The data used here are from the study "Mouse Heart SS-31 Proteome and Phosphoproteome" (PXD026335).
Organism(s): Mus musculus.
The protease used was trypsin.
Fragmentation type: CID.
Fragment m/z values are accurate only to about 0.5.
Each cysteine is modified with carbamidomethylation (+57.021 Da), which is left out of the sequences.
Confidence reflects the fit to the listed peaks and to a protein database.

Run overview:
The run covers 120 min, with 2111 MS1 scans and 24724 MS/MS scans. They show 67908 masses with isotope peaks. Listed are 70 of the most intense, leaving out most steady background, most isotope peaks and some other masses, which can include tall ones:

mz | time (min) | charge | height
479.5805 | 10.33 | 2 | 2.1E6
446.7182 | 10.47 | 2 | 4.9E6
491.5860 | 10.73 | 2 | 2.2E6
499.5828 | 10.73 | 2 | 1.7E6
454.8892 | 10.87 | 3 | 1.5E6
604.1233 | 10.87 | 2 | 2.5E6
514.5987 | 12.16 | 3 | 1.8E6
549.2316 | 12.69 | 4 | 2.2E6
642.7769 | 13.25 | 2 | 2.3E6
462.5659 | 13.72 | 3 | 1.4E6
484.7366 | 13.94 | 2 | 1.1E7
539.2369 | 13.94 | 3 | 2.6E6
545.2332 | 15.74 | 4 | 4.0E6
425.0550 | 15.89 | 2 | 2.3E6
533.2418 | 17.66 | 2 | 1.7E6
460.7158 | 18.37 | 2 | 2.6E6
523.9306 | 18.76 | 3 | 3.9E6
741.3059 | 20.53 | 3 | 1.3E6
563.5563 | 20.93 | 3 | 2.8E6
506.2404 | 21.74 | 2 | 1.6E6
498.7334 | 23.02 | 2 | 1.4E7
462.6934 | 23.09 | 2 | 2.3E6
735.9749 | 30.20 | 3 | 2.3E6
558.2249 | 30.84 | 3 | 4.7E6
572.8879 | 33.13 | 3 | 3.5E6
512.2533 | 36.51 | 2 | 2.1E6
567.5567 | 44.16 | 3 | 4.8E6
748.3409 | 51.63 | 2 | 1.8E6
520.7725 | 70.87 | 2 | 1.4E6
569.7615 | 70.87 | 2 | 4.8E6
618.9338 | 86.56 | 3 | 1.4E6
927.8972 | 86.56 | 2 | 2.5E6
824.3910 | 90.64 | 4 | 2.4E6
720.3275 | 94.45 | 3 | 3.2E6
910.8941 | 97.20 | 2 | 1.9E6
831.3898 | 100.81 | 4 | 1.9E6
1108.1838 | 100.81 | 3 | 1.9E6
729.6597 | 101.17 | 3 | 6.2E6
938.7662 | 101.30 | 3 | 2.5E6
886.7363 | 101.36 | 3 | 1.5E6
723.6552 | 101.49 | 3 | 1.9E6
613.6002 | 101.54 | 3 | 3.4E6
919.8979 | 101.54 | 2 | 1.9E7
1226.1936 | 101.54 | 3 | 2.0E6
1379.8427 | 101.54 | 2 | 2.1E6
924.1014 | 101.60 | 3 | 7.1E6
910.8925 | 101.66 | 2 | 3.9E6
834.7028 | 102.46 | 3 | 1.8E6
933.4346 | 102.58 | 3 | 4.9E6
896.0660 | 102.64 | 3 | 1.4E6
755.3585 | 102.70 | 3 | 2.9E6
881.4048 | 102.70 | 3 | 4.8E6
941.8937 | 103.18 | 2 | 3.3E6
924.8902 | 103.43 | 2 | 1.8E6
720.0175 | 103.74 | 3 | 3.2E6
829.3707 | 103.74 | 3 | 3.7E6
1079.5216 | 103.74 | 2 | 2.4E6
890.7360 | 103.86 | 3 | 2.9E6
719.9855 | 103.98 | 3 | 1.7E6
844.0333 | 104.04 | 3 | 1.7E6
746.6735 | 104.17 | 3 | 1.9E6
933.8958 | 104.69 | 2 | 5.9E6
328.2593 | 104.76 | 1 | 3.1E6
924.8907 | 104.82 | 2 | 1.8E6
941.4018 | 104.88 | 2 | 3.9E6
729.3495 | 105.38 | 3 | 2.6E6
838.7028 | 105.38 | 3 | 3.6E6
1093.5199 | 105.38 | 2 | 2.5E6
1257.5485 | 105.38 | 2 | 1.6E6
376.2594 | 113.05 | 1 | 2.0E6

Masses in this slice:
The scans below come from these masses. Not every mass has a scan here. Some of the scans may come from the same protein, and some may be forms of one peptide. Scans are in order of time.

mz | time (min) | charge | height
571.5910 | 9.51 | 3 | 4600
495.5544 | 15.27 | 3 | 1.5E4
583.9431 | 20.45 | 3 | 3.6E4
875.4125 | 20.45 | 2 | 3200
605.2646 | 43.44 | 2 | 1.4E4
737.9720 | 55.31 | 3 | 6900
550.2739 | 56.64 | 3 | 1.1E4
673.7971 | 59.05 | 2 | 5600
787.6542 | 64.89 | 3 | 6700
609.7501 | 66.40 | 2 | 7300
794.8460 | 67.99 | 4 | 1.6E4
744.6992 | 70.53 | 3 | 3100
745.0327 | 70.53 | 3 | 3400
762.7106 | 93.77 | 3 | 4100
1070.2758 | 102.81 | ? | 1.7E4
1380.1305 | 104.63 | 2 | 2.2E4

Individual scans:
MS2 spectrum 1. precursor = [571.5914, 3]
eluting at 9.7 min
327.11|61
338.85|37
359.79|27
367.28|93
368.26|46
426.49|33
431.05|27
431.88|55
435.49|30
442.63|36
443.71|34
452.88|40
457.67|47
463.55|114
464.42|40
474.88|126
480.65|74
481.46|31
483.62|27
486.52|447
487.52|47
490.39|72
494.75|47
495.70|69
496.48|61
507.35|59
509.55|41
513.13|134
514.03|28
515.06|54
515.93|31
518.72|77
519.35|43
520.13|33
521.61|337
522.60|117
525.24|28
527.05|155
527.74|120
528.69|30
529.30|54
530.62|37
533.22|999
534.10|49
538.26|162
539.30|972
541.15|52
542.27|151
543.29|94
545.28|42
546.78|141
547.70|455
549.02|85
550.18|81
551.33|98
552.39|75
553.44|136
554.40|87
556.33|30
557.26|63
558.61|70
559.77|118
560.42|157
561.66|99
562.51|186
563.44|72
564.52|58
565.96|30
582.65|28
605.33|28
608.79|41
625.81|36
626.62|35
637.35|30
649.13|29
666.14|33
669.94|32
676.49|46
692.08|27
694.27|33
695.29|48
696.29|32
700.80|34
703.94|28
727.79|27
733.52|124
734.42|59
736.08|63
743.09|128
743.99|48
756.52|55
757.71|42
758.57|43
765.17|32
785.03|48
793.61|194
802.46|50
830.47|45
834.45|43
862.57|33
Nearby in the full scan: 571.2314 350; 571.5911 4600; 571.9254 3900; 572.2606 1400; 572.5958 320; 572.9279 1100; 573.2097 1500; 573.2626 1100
What each peak is: 562.51 [y5], 676.49 [y7], 733.52 [y8], 367.28 [y8++], 474.88 [y10++], 637.35 [b6], 547.70 [b11++], 539.30 [parent-H3PO4+++], 563.44 [y5 M+1], 734.42 [y8 M+1]
Best candidate: AS[Phospho]SHSSQSQGGGSVTKK (confidence 0.50) / ASS[Phospho]HSSQSQGGGSVTKK (confidence 0.45)
From: Prelamin-A/C (Lmna, P48678)

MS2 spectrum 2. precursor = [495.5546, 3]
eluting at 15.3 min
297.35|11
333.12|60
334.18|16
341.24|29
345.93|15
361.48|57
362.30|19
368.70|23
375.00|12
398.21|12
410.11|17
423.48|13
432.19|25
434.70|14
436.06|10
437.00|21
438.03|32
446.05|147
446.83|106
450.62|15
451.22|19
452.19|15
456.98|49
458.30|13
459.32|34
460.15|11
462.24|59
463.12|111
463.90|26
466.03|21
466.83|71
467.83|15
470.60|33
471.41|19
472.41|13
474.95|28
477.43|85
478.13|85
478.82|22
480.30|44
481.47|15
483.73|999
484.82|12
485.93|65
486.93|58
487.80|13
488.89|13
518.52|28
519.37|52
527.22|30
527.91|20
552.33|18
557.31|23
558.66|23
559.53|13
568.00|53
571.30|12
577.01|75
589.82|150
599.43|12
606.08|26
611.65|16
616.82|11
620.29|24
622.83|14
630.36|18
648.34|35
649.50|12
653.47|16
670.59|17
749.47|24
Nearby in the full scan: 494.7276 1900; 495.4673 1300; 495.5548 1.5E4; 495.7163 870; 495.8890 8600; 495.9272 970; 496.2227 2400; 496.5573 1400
What each peak is: 333.12 [y3], 432.19 [y4], 519.37 [y5], 648.34 [y6], 749.47 [y7], 368.70 [b6++], 483.73 [b8++], 620.29 [b11++], 478.13 [b9-H3PO4++], 463.12 [parent-H3PO4+++], 649.50 [y6 M+1]
Best candidate: RNSNPS[Phospho]TESVSAR (confidence 0.60) / RNS[Phospho]NPSTESVSAR (confidence 0.35)
From: Uncharacterized protein C4orf54 homolog (E0CYV9)

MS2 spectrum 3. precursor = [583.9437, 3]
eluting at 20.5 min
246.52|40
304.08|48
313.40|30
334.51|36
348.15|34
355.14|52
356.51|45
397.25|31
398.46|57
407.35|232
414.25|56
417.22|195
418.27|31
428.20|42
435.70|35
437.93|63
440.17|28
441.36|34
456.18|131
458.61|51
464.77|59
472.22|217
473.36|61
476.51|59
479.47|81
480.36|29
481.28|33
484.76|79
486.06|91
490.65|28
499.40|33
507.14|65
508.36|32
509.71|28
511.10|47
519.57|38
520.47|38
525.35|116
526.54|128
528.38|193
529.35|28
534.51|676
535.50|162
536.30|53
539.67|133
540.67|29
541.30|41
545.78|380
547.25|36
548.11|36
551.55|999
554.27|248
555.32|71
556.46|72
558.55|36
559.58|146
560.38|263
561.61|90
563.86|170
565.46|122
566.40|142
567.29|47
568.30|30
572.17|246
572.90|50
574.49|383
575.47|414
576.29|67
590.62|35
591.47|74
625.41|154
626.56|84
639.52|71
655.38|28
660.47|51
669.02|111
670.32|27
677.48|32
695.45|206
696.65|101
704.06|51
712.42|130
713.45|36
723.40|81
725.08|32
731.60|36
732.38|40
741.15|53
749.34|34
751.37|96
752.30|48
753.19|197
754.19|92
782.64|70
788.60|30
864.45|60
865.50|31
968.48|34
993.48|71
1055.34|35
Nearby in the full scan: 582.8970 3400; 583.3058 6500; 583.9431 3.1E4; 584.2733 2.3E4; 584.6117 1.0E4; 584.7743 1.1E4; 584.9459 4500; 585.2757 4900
What each peak is: 545.78 [y14+++], 472.22 [b4], 572.17 [b10++], 473.36 [b4 M+1]
Best candidate: [Formyl]-SSRIPRPSM[Oxidation]SQGCSR (confidence 0.85)
From: CLIP-associating protein 1 (Clasp1, A0A087WQ31)

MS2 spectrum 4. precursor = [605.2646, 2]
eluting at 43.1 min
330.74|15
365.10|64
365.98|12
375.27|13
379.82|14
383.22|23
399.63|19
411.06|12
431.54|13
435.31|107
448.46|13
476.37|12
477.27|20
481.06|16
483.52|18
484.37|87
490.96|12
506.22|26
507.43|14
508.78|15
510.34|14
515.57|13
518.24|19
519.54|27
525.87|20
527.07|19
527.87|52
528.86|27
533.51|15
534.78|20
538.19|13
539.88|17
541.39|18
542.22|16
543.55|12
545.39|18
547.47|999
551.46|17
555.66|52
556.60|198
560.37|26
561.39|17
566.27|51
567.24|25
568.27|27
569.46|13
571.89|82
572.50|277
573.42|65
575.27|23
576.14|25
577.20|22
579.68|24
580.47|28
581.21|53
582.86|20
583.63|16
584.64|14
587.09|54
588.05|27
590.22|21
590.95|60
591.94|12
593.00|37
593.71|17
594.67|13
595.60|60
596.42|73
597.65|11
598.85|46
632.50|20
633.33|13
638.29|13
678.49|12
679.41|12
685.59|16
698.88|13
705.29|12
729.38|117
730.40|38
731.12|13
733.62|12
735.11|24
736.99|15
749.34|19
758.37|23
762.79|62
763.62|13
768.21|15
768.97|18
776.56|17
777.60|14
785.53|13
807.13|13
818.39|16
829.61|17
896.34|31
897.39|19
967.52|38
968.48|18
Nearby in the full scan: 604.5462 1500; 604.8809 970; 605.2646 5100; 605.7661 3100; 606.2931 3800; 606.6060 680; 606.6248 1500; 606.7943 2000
What each peak is: 729.38 [y6], 896.34 [y7], 967.52 [y8], 484.37 [y8++], 435.31 [y8-H3PO4++], 383.22 [b4-H3PO4], 560.37 [b5-H2O], 556.60 [parent-H3PO4++], 730.40 [y6 M+1], 897.39 [y7 M+1], 968.48 [y8 M+1]
Best candidate: EIAS[Phospho]PPCVEK (confidence 0.99)
From: Microtubule-associated protein (Map4, A0A0G2JFH2)

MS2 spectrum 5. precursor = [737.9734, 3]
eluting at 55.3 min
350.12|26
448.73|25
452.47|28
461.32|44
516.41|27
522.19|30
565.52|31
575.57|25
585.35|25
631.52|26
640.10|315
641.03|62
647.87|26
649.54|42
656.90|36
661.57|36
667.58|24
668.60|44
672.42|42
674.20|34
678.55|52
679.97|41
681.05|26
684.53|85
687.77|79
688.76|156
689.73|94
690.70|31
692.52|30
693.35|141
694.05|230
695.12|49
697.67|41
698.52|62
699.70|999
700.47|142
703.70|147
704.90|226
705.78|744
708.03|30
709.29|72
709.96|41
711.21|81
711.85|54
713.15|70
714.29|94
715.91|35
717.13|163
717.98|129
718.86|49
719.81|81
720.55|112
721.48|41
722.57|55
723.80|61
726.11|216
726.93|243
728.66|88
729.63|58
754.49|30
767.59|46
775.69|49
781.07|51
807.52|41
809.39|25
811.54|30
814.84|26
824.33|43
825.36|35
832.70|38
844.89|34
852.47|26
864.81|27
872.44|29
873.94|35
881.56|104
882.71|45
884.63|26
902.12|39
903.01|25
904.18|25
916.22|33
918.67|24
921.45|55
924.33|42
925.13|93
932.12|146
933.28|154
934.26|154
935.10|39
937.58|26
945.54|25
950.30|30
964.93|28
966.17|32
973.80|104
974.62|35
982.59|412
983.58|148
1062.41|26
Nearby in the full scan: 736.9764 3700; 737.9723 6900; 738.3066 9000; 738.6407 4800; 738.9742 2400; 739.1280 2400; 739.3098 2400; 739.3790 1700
What each peak is: 720.55 [y6], 807.52 [y7], 921.45 [y8], 640.10 [y11++], 881.56 [y15++], 932.12 [y16++], 982.59 [y17++], 350.12 [b3], 934.26 [b8], 703.70 [b12++], 714.29 [b6-H2O], 933.28 [b9-H3PO4 or y17-H3PO4++], 705.78 [parent-H3PO4+++], 721.48 [y6 M+1], 935.10 [b8 M+1]
Best candidate: TM[Oxidation]TTNS[Phospho]SDPFLNSGTYHSR (confidence 0.60) / TM[Oxidation]TTNSS[Phospho]DPFLNSGTYHSR (confidence 0.35)
From: Transcriptional coactivator YAP1 (Yap1, P46938)

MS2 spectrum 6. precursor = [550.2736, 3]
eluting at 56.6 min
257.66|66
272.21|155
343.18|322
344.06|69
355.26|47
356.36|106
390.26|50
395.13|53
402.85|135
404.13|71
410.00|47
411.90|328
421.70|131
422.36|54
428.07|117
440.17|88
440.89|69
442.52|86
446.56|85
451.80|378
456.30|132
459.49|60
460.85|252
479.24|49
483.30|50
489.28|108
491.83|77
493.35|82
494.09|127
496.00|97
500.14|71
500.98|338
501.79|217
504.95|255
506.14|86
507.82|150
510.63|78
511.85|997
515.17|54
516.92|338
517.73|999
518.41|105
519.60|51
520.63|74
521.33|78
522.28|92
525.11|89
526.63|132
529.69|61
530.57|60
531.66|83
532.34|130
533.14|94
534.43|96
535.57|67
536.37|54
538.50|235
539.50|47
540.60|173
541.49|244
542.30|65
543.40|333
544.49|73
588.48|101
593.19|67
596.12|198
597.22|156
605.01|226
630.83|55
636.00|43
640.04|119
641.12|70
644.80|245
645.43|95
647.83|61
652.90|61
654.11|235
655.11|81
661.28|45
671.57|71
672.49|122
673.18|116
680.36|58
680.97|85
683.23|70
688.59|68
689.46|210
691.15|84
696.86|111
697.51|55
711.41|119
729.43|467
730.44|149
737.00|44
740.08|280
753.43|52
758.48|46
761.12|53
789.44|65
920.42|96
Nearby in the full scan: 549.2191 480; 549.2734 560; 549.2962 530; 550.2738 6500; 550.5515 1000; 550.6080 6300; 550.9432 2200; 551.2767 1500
What each peak is: 272.21 [y2], 343.18 [y3], 456.30 [y4], 543.40 [y5], 672.49 [y6], 729.43 [y7], 421.70 [y8++], 652.90 [y12++], 516.92 [y14+++], 920.42 [b8], 460.85 [b8++], 489.28 [b9++], 654.11 [b12++], 355.26 [b7-H3PO4++], 411.90 [b8-H3PO4++], 451.80 [b8-H2O++], 504.95 [b10-H3PO4++], 517.73 [parent-H3PO4+++], 544.49 [y5 M+1], 730.44 [y7 M+1]
Best candidate: TRSPS[Phospho]PTLGESLAPR (confidence 0.70) / TRS[Phospho]PSPTLGESLAPR (confidence 0.25)
From: Pleckstrin homology-like domain family B member 1 (Phldb1, Q6PDH0)

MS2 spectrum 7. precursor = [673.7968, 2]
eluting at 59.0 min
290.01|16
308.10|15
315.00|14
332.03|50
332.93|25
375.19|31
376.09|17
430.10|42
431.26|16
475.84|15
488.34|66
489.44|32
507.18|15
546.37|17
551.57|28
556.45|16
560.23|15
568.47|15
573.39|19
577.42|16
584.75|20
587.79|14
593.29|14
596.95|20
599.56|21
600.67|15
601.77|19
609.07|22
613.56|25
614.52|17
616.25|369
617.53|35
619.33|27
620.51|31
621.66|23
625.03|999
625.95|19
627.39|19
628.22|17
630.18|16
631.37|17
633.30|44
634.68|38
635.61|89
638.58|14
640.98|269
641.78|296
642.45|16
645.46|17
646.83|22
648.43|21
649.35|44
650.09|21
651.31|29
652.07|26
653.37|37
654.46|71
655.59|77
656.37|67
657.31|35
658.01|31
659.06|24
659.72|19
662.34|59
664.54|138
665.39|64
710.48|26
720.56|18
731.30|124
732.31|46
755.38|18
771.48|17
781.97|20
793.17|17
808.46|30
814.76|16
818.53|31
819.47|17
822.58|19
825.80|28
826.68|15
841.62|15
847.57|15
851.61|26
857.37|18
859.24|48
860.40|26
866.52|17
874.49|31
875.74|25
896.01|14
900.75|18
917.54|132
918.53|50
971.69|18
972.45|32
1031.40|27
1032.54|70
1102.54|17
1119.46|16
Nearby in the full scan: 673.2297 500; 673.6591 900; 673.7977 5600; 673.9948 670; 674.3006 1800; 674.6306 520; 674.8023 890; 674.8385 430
What each peak is: 430.10 [y3], 616.25 [y5], 731.30 [y6], 859.24 [y7], 972.45 [y8], 375.19 [b3], 488.34 [b4], 818.53 [b7], 917.54 [b8], 1032.54 [b9], 332.03 [y3-H3PO4], 633.30 [y6-H3PO4], 874.49 [y8-H3PO4], 625.03 [parent-H3PO4++], 664.54 [parent-H2O++], 732.31 [y6 M+1], 819.47 [b7 M+1], 860.40 [y7 M+1], 918.53 [b8 M+1]
Best candidate: KVFLQDSVDS[Phospho]E (confidence 0.99)
From: Interferon-gamma-inducible GTPase 10 (Gm12250, Q0GUM3)

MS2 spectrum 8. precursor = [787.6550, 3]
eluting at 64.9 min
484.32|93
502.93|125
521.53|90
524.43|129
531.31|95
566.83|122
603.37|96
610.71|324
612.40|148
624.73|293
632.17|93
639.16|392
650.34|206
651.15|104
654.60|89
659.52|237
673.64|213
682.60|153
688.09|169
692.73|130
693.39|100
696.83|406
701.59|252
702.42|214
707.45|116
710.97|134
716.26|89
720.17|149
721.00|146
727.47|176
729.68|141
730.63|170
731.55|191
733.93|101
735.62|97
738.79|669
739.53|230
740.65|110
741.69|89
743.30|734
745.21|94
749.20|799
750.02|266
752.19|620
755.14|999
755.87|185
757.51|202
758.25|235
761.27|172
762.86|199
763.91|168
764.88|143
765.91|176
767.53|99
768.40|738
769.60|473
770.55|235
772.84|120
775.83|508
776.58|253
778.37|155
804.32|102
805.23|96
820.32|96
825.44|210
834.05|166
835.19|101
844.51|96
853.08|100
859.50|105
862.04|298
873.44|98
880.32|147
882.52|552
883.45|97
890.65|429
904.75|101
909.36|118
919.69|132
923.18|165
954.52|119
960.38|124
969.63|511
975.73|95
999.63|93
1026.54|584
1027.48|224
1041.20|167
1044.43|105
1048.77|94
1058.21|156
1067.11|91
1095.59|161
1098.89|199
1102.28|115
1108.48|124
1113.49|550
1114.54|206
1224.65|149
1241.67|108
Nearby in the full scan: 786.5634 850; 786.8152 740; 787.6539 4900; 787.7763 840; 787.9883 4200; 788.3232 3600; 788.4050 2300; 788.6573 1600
What each peak is: 524.43 [y4], 825.44 [y6], 882.52 [y7], 969.63 [y8], 1026.54 [y9], 1113.49 [y10], 1241.67 [y11], 701.59 [y12++], 752.19 [y13++], 890.65 [y16++], 954.52 [y18++], 859.50 [b9], 960.38 [b10], 696.83 [b14++], 484.32 [b6-H3PO4], 639.16 [y5 or b7], 862.04 [b17++ or y15++], 755.14 [parent-H3PO4+++], 883.45 [y7 M+1], 1027.48 [y9 M+1], 1114.54 [y10 M+1]
Best candidate: AS[Phospho]SKGAGGYTCQSGSGWDEFTK (confidence 0.50) / ASS[Phospho]KGAGGYTCQSGSGWDEFTK (confidence 0.40) / ASSKGAGGY[Phospho]TCQSGSGWDEFTK (confidence 0.05)
From: Desmoplakin (Dsp, E9Q557)

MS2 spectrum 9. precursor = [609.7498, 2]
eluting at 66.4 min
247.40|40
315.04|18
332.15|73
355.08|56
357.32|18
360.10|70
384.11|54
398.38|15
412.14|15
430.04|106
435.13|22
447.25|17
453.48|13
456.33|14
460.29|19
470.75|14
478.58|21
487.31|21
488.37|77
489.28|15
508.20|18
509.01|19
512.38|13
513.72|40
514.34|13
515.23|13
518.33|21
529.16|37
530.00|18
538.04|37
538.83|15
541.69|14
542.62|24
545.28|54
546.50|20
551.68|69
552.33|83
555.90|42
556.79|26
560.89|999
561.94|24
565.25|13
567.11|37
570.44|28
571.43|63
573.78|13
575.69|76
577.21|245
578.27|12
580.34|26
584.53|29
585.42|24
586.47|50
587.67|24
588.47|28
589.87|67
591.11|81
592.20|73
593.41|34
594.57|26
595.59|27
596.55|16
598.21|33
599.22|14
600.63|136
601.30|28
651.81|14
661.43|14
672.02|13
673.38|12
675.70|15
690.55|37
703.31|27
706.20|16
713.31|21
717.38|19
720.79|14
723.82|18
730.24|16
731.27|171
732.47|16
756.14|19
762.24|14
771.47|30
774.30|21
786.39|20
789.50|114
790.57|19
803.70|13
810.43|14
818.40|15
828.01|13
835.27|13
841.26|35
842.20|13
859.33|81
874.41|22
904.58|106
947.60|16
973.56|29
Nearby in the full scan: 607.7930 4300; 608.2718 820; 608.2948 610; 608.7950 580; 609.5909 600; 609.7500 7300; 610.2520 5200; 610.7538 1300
Against scan 7, this peptide measures about 128.09 Da lighter. Recurring here: that scan's y3, y6 and y7. Shifted by that mass: scan 7's b7 to 690.55 (b6 here), b8 to 789.50 (b7 here), b9 to 904.58 (b8 here).
What each peak is: 430.04 [y3], 529.16 [y4], 731.27 [y6], 859.33 [y7], 488.37 [b4], 690.55 [b6], 789.50 [b7], 904.58 [b8], 332.15 [y3-H3PO4], 518.33 [y5-H3PO4], 598.21 [y5-H2O], 713.31 [y6-H2O], 841.26 [y7-H2O], 874.41 [y8-H3PO4], 771.47 [b7-H2O], 973.56 [b9-H3PO4], 560.89 [parent-H3PO4++], 600.63 [parent-H2O++], 489.28 [b4 M+1], 599.22 [y5-H2O M+1], 790.57 [b7 M+1], 842.20 [y7-H2O M+1]
Best candidate: VFLQDSVDS[Phospho]E (confidence 0.99)
From: Interferon-gamma-inducible GTPase 10 (Gm12250, Q0GUM3)

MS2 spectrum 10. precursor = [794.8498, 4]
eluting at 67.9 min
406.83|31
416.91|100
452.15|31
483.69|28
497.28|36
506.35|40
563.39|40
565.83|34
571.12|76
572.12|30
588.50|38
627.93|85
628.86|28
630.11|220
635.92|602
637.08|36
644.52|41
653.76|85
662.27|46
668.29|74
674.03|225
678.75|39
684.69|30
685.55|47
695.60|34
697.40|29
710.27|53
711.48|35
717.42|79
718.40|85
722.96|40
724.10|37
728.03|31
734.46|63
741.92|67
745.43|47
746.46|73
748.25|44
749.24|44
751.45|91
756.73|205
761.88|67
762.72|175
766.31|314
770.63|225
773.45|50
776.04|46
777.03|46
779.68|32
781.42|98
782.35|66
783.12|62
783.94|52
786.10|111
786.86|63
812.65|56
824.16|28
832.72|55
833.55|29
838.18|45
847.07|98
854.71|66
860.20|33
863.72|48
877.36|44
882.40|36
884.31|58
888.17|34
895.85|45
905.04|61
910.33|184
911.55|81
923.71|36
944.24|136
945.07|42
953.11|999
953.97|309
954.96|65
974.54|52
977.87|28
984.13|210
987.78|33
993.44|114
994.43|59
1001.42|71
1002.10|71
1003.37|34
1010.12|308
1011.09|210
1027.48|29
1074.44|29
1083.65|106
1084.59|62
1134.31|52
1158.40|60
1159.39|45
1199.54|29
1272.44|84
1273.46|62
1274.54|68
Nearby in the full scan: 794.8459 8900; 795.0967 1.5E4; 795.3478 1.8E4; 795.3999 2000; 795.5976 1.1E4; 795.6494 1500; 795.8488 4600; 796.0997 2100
What each peak is: -
Best candidate: no confident match

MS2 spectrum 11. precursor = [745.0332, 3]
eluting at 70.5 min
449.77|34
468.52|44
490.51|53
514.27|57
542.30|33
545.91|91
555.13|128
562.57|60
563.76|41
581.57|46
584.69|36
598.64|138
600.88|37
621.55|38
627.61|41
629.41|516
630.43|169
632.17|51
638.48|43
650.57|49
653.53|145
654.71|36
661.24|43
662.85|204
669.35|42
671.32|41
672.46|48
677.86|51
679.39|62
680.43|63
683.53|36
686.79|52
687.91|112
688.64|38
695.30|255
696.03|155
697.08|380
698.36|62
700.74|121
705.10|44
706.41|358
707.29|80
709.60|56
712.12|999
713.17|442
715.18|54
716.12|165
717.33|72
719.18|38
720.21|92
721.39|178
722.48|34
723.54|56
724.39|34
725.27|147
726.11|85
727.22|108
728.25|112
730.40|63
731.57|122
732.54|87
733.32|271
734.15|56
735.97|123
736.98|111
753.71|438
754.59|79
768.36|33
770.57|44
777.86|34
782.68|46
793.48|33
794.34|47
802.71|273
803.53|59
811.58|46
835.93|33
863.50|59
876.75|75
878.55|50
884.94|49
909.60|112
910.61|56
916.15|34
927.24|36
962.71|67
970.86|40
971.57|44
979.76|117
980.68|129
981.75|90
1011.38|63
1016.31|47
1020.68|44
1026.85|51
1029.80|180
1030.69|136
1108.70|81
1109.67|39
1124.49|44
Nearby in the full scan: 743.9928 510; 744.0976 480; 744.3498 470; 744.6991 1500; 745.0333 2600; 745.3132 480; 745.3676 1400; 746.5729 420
What each peak is: 629.41 [y5], 909.60 [y7], 731.57 [b7], 878.55 [b8], 979.76 [b9], 1108.70 [b10], 555.13 [b10++], 598.64 [b11++], 802.71 [b14++], 1029.80 [b18++], 811.58 [y7-H3PO4], 545.91 [b10-H2O++], 653.53 [b12-H2O++], 697.08 [b13-H3PO4++], 753.71 [b14-H3PO4++], 712.12 [parent-H3PO4+++], 630.43 [y5 M+1], 910.61 [y7 M+1], 1109.67 [b10 M+1]
Best candidate: GHLRPAVFTESQS[Phospho]LPEEVR via the M+1 peak (confidence 0.85) / GHLRPAVFTES[Phospho]QSLPEEVR via the M+1 peak (confidence 0.10)
From: Microtubule-associated protein (Map4, A0A0G2JFH2)

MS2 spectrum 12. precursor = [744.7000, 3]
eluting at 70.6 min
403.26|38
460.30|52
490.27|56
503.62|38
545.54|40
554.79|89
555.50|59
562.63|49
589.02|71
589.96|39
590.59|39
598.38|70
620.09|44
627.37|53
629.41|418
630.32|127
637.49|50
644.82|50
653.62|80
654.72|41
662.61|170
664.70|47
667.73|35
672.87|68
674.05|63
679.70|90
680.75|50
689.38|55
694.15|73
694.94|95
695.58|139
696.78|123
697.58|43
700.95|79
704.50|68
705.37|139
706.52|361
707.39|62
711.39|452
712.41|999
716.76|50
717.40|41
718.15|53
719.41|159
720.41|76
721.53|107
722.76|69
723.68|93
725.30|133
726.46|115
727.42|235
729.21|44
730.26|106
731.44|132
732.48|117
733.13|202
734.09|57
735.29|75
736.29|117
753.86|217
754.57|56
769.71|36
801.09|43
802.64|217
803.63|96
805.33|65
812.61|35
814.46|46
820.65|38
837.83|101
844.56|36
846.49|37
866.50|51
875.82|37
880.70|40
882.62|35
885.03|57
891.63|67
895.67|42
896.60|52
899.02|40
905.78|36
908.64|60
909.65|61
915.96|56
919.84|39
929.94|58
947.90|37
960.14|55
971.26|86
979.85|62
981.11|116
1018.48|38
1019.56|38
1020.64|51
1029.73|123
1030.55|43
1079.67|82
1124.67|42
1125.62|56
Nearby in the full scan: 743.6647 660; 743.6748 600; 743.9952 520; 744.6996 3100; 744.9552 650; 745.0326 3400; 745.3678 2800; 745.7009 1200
What each peak is: 403.26 [y3], 629.41 [y5], 731.44 [b7], 554.79 [b10++], 662.61 [b12++], 802.64 [b14++], 1029.73 [b18++], 725.30 [y6-NH3], 753.86 [b14-H3PO4++], 866.50 [b16-H3PO4++], 712.41 [parent-H3PO4+++], 630.32 [y5 M+1]
Best candidate: GHLRPAVFTESQS[Phospho]LPEEVR (confidence 0.90) / GHLRPAVFTES[Phospho]QSLPEEVR (confidence 0.05)
From: Microtubule-associated protein (Map4, A0A0G2JFH2)

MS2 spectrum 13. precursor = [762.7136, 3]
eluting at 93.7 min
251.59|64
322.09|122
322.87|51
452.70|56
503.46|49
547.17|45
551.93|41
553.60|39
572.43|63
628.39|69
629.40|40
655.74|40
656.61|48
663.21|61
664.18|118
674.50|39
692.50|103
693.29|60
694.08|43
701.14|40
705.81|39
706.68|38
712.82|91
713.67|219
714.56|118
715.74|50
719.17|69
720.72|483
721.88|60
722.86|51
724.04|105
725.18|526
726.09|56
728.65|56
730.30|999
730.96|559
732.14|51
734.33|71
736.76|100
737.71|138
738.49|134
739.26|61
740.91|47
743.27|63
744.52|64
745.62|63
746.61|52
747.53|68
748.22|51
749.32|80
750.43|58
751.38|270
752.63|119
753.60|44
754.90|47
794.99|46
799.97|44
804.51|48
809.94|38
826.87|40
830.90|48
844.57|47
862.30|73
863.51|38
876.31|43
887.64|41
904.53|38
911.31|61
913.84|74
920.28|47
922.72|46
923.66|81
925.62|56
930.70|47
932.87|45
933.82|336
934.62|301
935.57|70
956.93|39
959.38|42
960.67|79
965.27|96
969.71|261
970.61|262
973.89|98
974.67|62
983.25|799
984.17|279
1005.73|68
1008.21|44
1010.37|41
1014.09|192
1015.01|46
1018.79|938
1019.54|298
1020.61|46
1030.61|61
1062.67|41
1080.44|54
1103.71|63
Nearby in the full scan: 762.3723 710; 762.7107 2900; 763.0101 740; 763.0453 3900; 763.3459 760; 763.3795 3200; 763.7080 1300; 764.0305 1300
What each peak is: 1103.71 [y11], 692.50 [y13++], 983.25 [y18++], 1018.79 [y19++], 725.18 [y20+++], 322.09 [b3], 712.82 [b13++], 1014.09 [b19++], 969.71 [y19-H3PO4++], 628.39 [b12-H3PO4++], 664.18 [b13-H3PO4++], 965.27 [b19-H3PO4++], 730.30 [parent-H3PO4+++]
Best candidate: IHAPLFSHIS[Phospho]GIATEEGADLK (confidence 0.90) / IHAPLFS[Phospho]HISGIATEEGADLK (confidence 0.05)
From: Microtubule-associated protein (Map4, A0A0G2JFH2)

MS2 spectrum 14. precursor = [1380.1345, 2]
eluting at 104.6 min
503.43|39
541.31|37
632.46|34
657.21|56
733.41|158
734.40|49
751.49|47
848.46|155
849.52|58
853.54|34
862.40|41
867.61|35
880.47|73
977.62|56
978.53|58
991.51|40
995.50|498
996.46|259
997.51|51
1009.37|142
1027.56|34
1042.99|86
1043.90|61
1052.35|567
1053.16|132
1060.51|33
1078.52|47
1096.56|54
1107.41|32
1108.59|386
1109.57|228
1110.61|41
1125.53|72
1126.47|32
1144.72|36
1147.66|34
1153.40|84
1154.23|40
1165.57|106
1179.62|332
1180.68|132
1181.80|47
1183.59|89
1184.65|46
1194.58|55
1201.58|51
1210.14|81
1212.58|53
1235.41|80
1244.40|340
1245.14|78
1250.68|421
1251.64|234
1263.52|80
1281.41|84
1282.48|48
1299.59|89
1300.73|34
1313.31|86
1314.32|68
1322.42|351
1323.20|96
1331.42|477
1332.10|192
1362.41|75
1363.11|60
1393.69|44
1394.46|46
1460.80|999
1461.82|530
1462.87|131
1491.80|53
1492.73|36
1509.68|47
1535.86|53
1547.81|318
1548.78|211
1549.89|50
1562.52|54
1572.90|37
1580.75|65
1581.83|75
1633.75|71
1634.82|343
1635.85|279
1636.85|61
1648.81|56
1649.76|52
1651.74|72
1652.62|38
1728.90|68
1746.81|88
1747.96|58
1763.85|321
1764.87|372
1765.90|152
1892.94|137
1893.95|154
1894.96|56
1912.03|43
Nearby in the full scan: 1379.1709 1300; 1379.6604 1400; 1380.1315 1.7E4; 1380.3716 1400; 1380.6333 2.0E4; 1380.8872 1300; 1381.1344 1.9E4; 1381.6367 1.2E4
What each peak is: 503.43 [y4], 632.46 [y5], 733.41 [y6], 848.46 [y7], 995.50 [y8], 1108.59 [y9], 1179.62 [y10], 1250.68 [y11], 1460.80 [y13], 1547.81 [y14], 1634.82 [y15], 1763.85 [y16], 1892.94 [y17], 1052.35 [y19++], 1153.40 [y21++], 657.21 [b6], 996.46 [b9], 1125.53 [b10], 1212.58 [b11], 1299.59 [b12], 1509.68 [b14], 1580.75 [b15], 1651.74 [b16], 1912.03 [b18], 1244.40 [y23-H3PO4++], 1027.56 [b10-H3PO4], 1107.41 [b10-H2O], 1194.58 [b11-H2O], 1201.58 [b12-H3PO4], 1491.80 [b14-H2O], 1633.75 [b16-H2O], 1746.81 [b17-H2O], 1331.42 [parent-H3PO4++], 734.40 [y6 M+1], 849.52 [y7 M+1], 997.51 [b9 M+1], 1109.57 [y9 M+1], 1126.47 [b10 M+1], 1180.68 [y10 M+1], 1251.64 [y11 M+1], 1300.73 [b12 M+1], 1461.82 [y13 M+1], 1492.73 [b14-H2O M+1], 1548.78 [y14 M+1], 1581.83 [b15 M+1], 1635.85 [y15 M+1], 1652.62 [b16 M+1], 1747.96 [b17-H2O M+1], 1893.95 [y17 M+1]
Best candidate: SSS[Phospho]LSDPLEESSPIAAIFDTENLEK (confidence 0.55) / SS[Phospho]SLSDPLEESSPIAAIFDTENLEK (confidence 0.20) / SSSLS[Phospho]DPLEESSPIAAIFDTENLEK (confidence 0.20)
From: Desmoplakin (Dsp, E9Q557)

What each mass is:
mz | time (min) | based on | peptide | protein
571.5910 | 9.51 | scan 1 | AS[Phospho]SHSSQSQGGGSVTKK (site uncertain) | Lmna
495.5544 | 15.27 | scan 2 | RNSNPS[Phospho]TESVSAR (site uncertain) | Uncharacterized protein C4orf54 homolog (E0CYV9)
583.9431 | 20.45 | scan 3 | [Formyl]-SSRIPRPSM[Oxidation]SQGCSR | Clasp1
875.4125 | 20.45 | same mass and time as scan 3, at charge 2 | [Formyl]-SSRIPRPSM[Oxidation]SQGCSR | Clasp1
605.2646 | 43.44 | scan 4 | EIAS[Phospho]PPCVEK | Map4
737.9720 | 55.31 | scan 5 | TM[Oxidation]TTNS[Phospho]SDPFLNSGTYHSR (site uncertain) | Yap1
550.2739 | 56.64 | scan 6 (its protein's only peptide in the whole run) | TRSPS[Phospho]PTLGESLAPR (site uncertain) | Phldb1 (rests on one peptide)
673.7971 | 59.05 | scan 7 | KVFLQDSVDS[Phospho]E | Gm12250
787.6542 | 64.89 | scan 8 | AS[Phospho]SKGAGGYTCQSGSGWDEFTK (site uncertain) | Dsp
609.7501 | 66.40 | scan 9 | VFLQDSVDS[Phospho]E | Gm12250
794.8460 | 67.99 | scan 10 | unknown | -
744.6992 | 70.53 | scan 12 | GHLRPAVFTESQS[Phospho]LPEEVR (site uncertain) | Map4
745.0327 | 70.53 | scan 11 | GHLRPAVFTESQS[Phospho]LPEEVR via the M+1 peak (site uncertain) | Map4
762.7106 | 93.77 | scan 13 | IHAPLFSHIS[Phospho]GIATEEGADLK (site uncertain) | Map4
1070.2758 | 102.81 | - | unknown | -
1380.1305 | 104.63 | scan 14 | SSS[Phospho]LSDPLEESSPIAAIFDTENLEK (site uncertain) | Dsp

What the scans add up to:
- Scans 4, 11, 12 and 13: 3 peptides of Microtubule-associated protein (Map4, A0A0G2JFH2). These scans cover residues 567-576, 597-617 and 890-908 of its 1441 residues.
- Scans 7 and 9: 2 peptides of Interferon-gamma-inducible GTPase 10 (Gm12250, Q0GUM3). These scans cover residues 407-417 of its 417 residues.
- Scans 8 and 14: 2 peptides of Desmoplakin (Dsp, E9Q557). These scans cover residues 176-197 and 2618-2642 of its 2883 residues.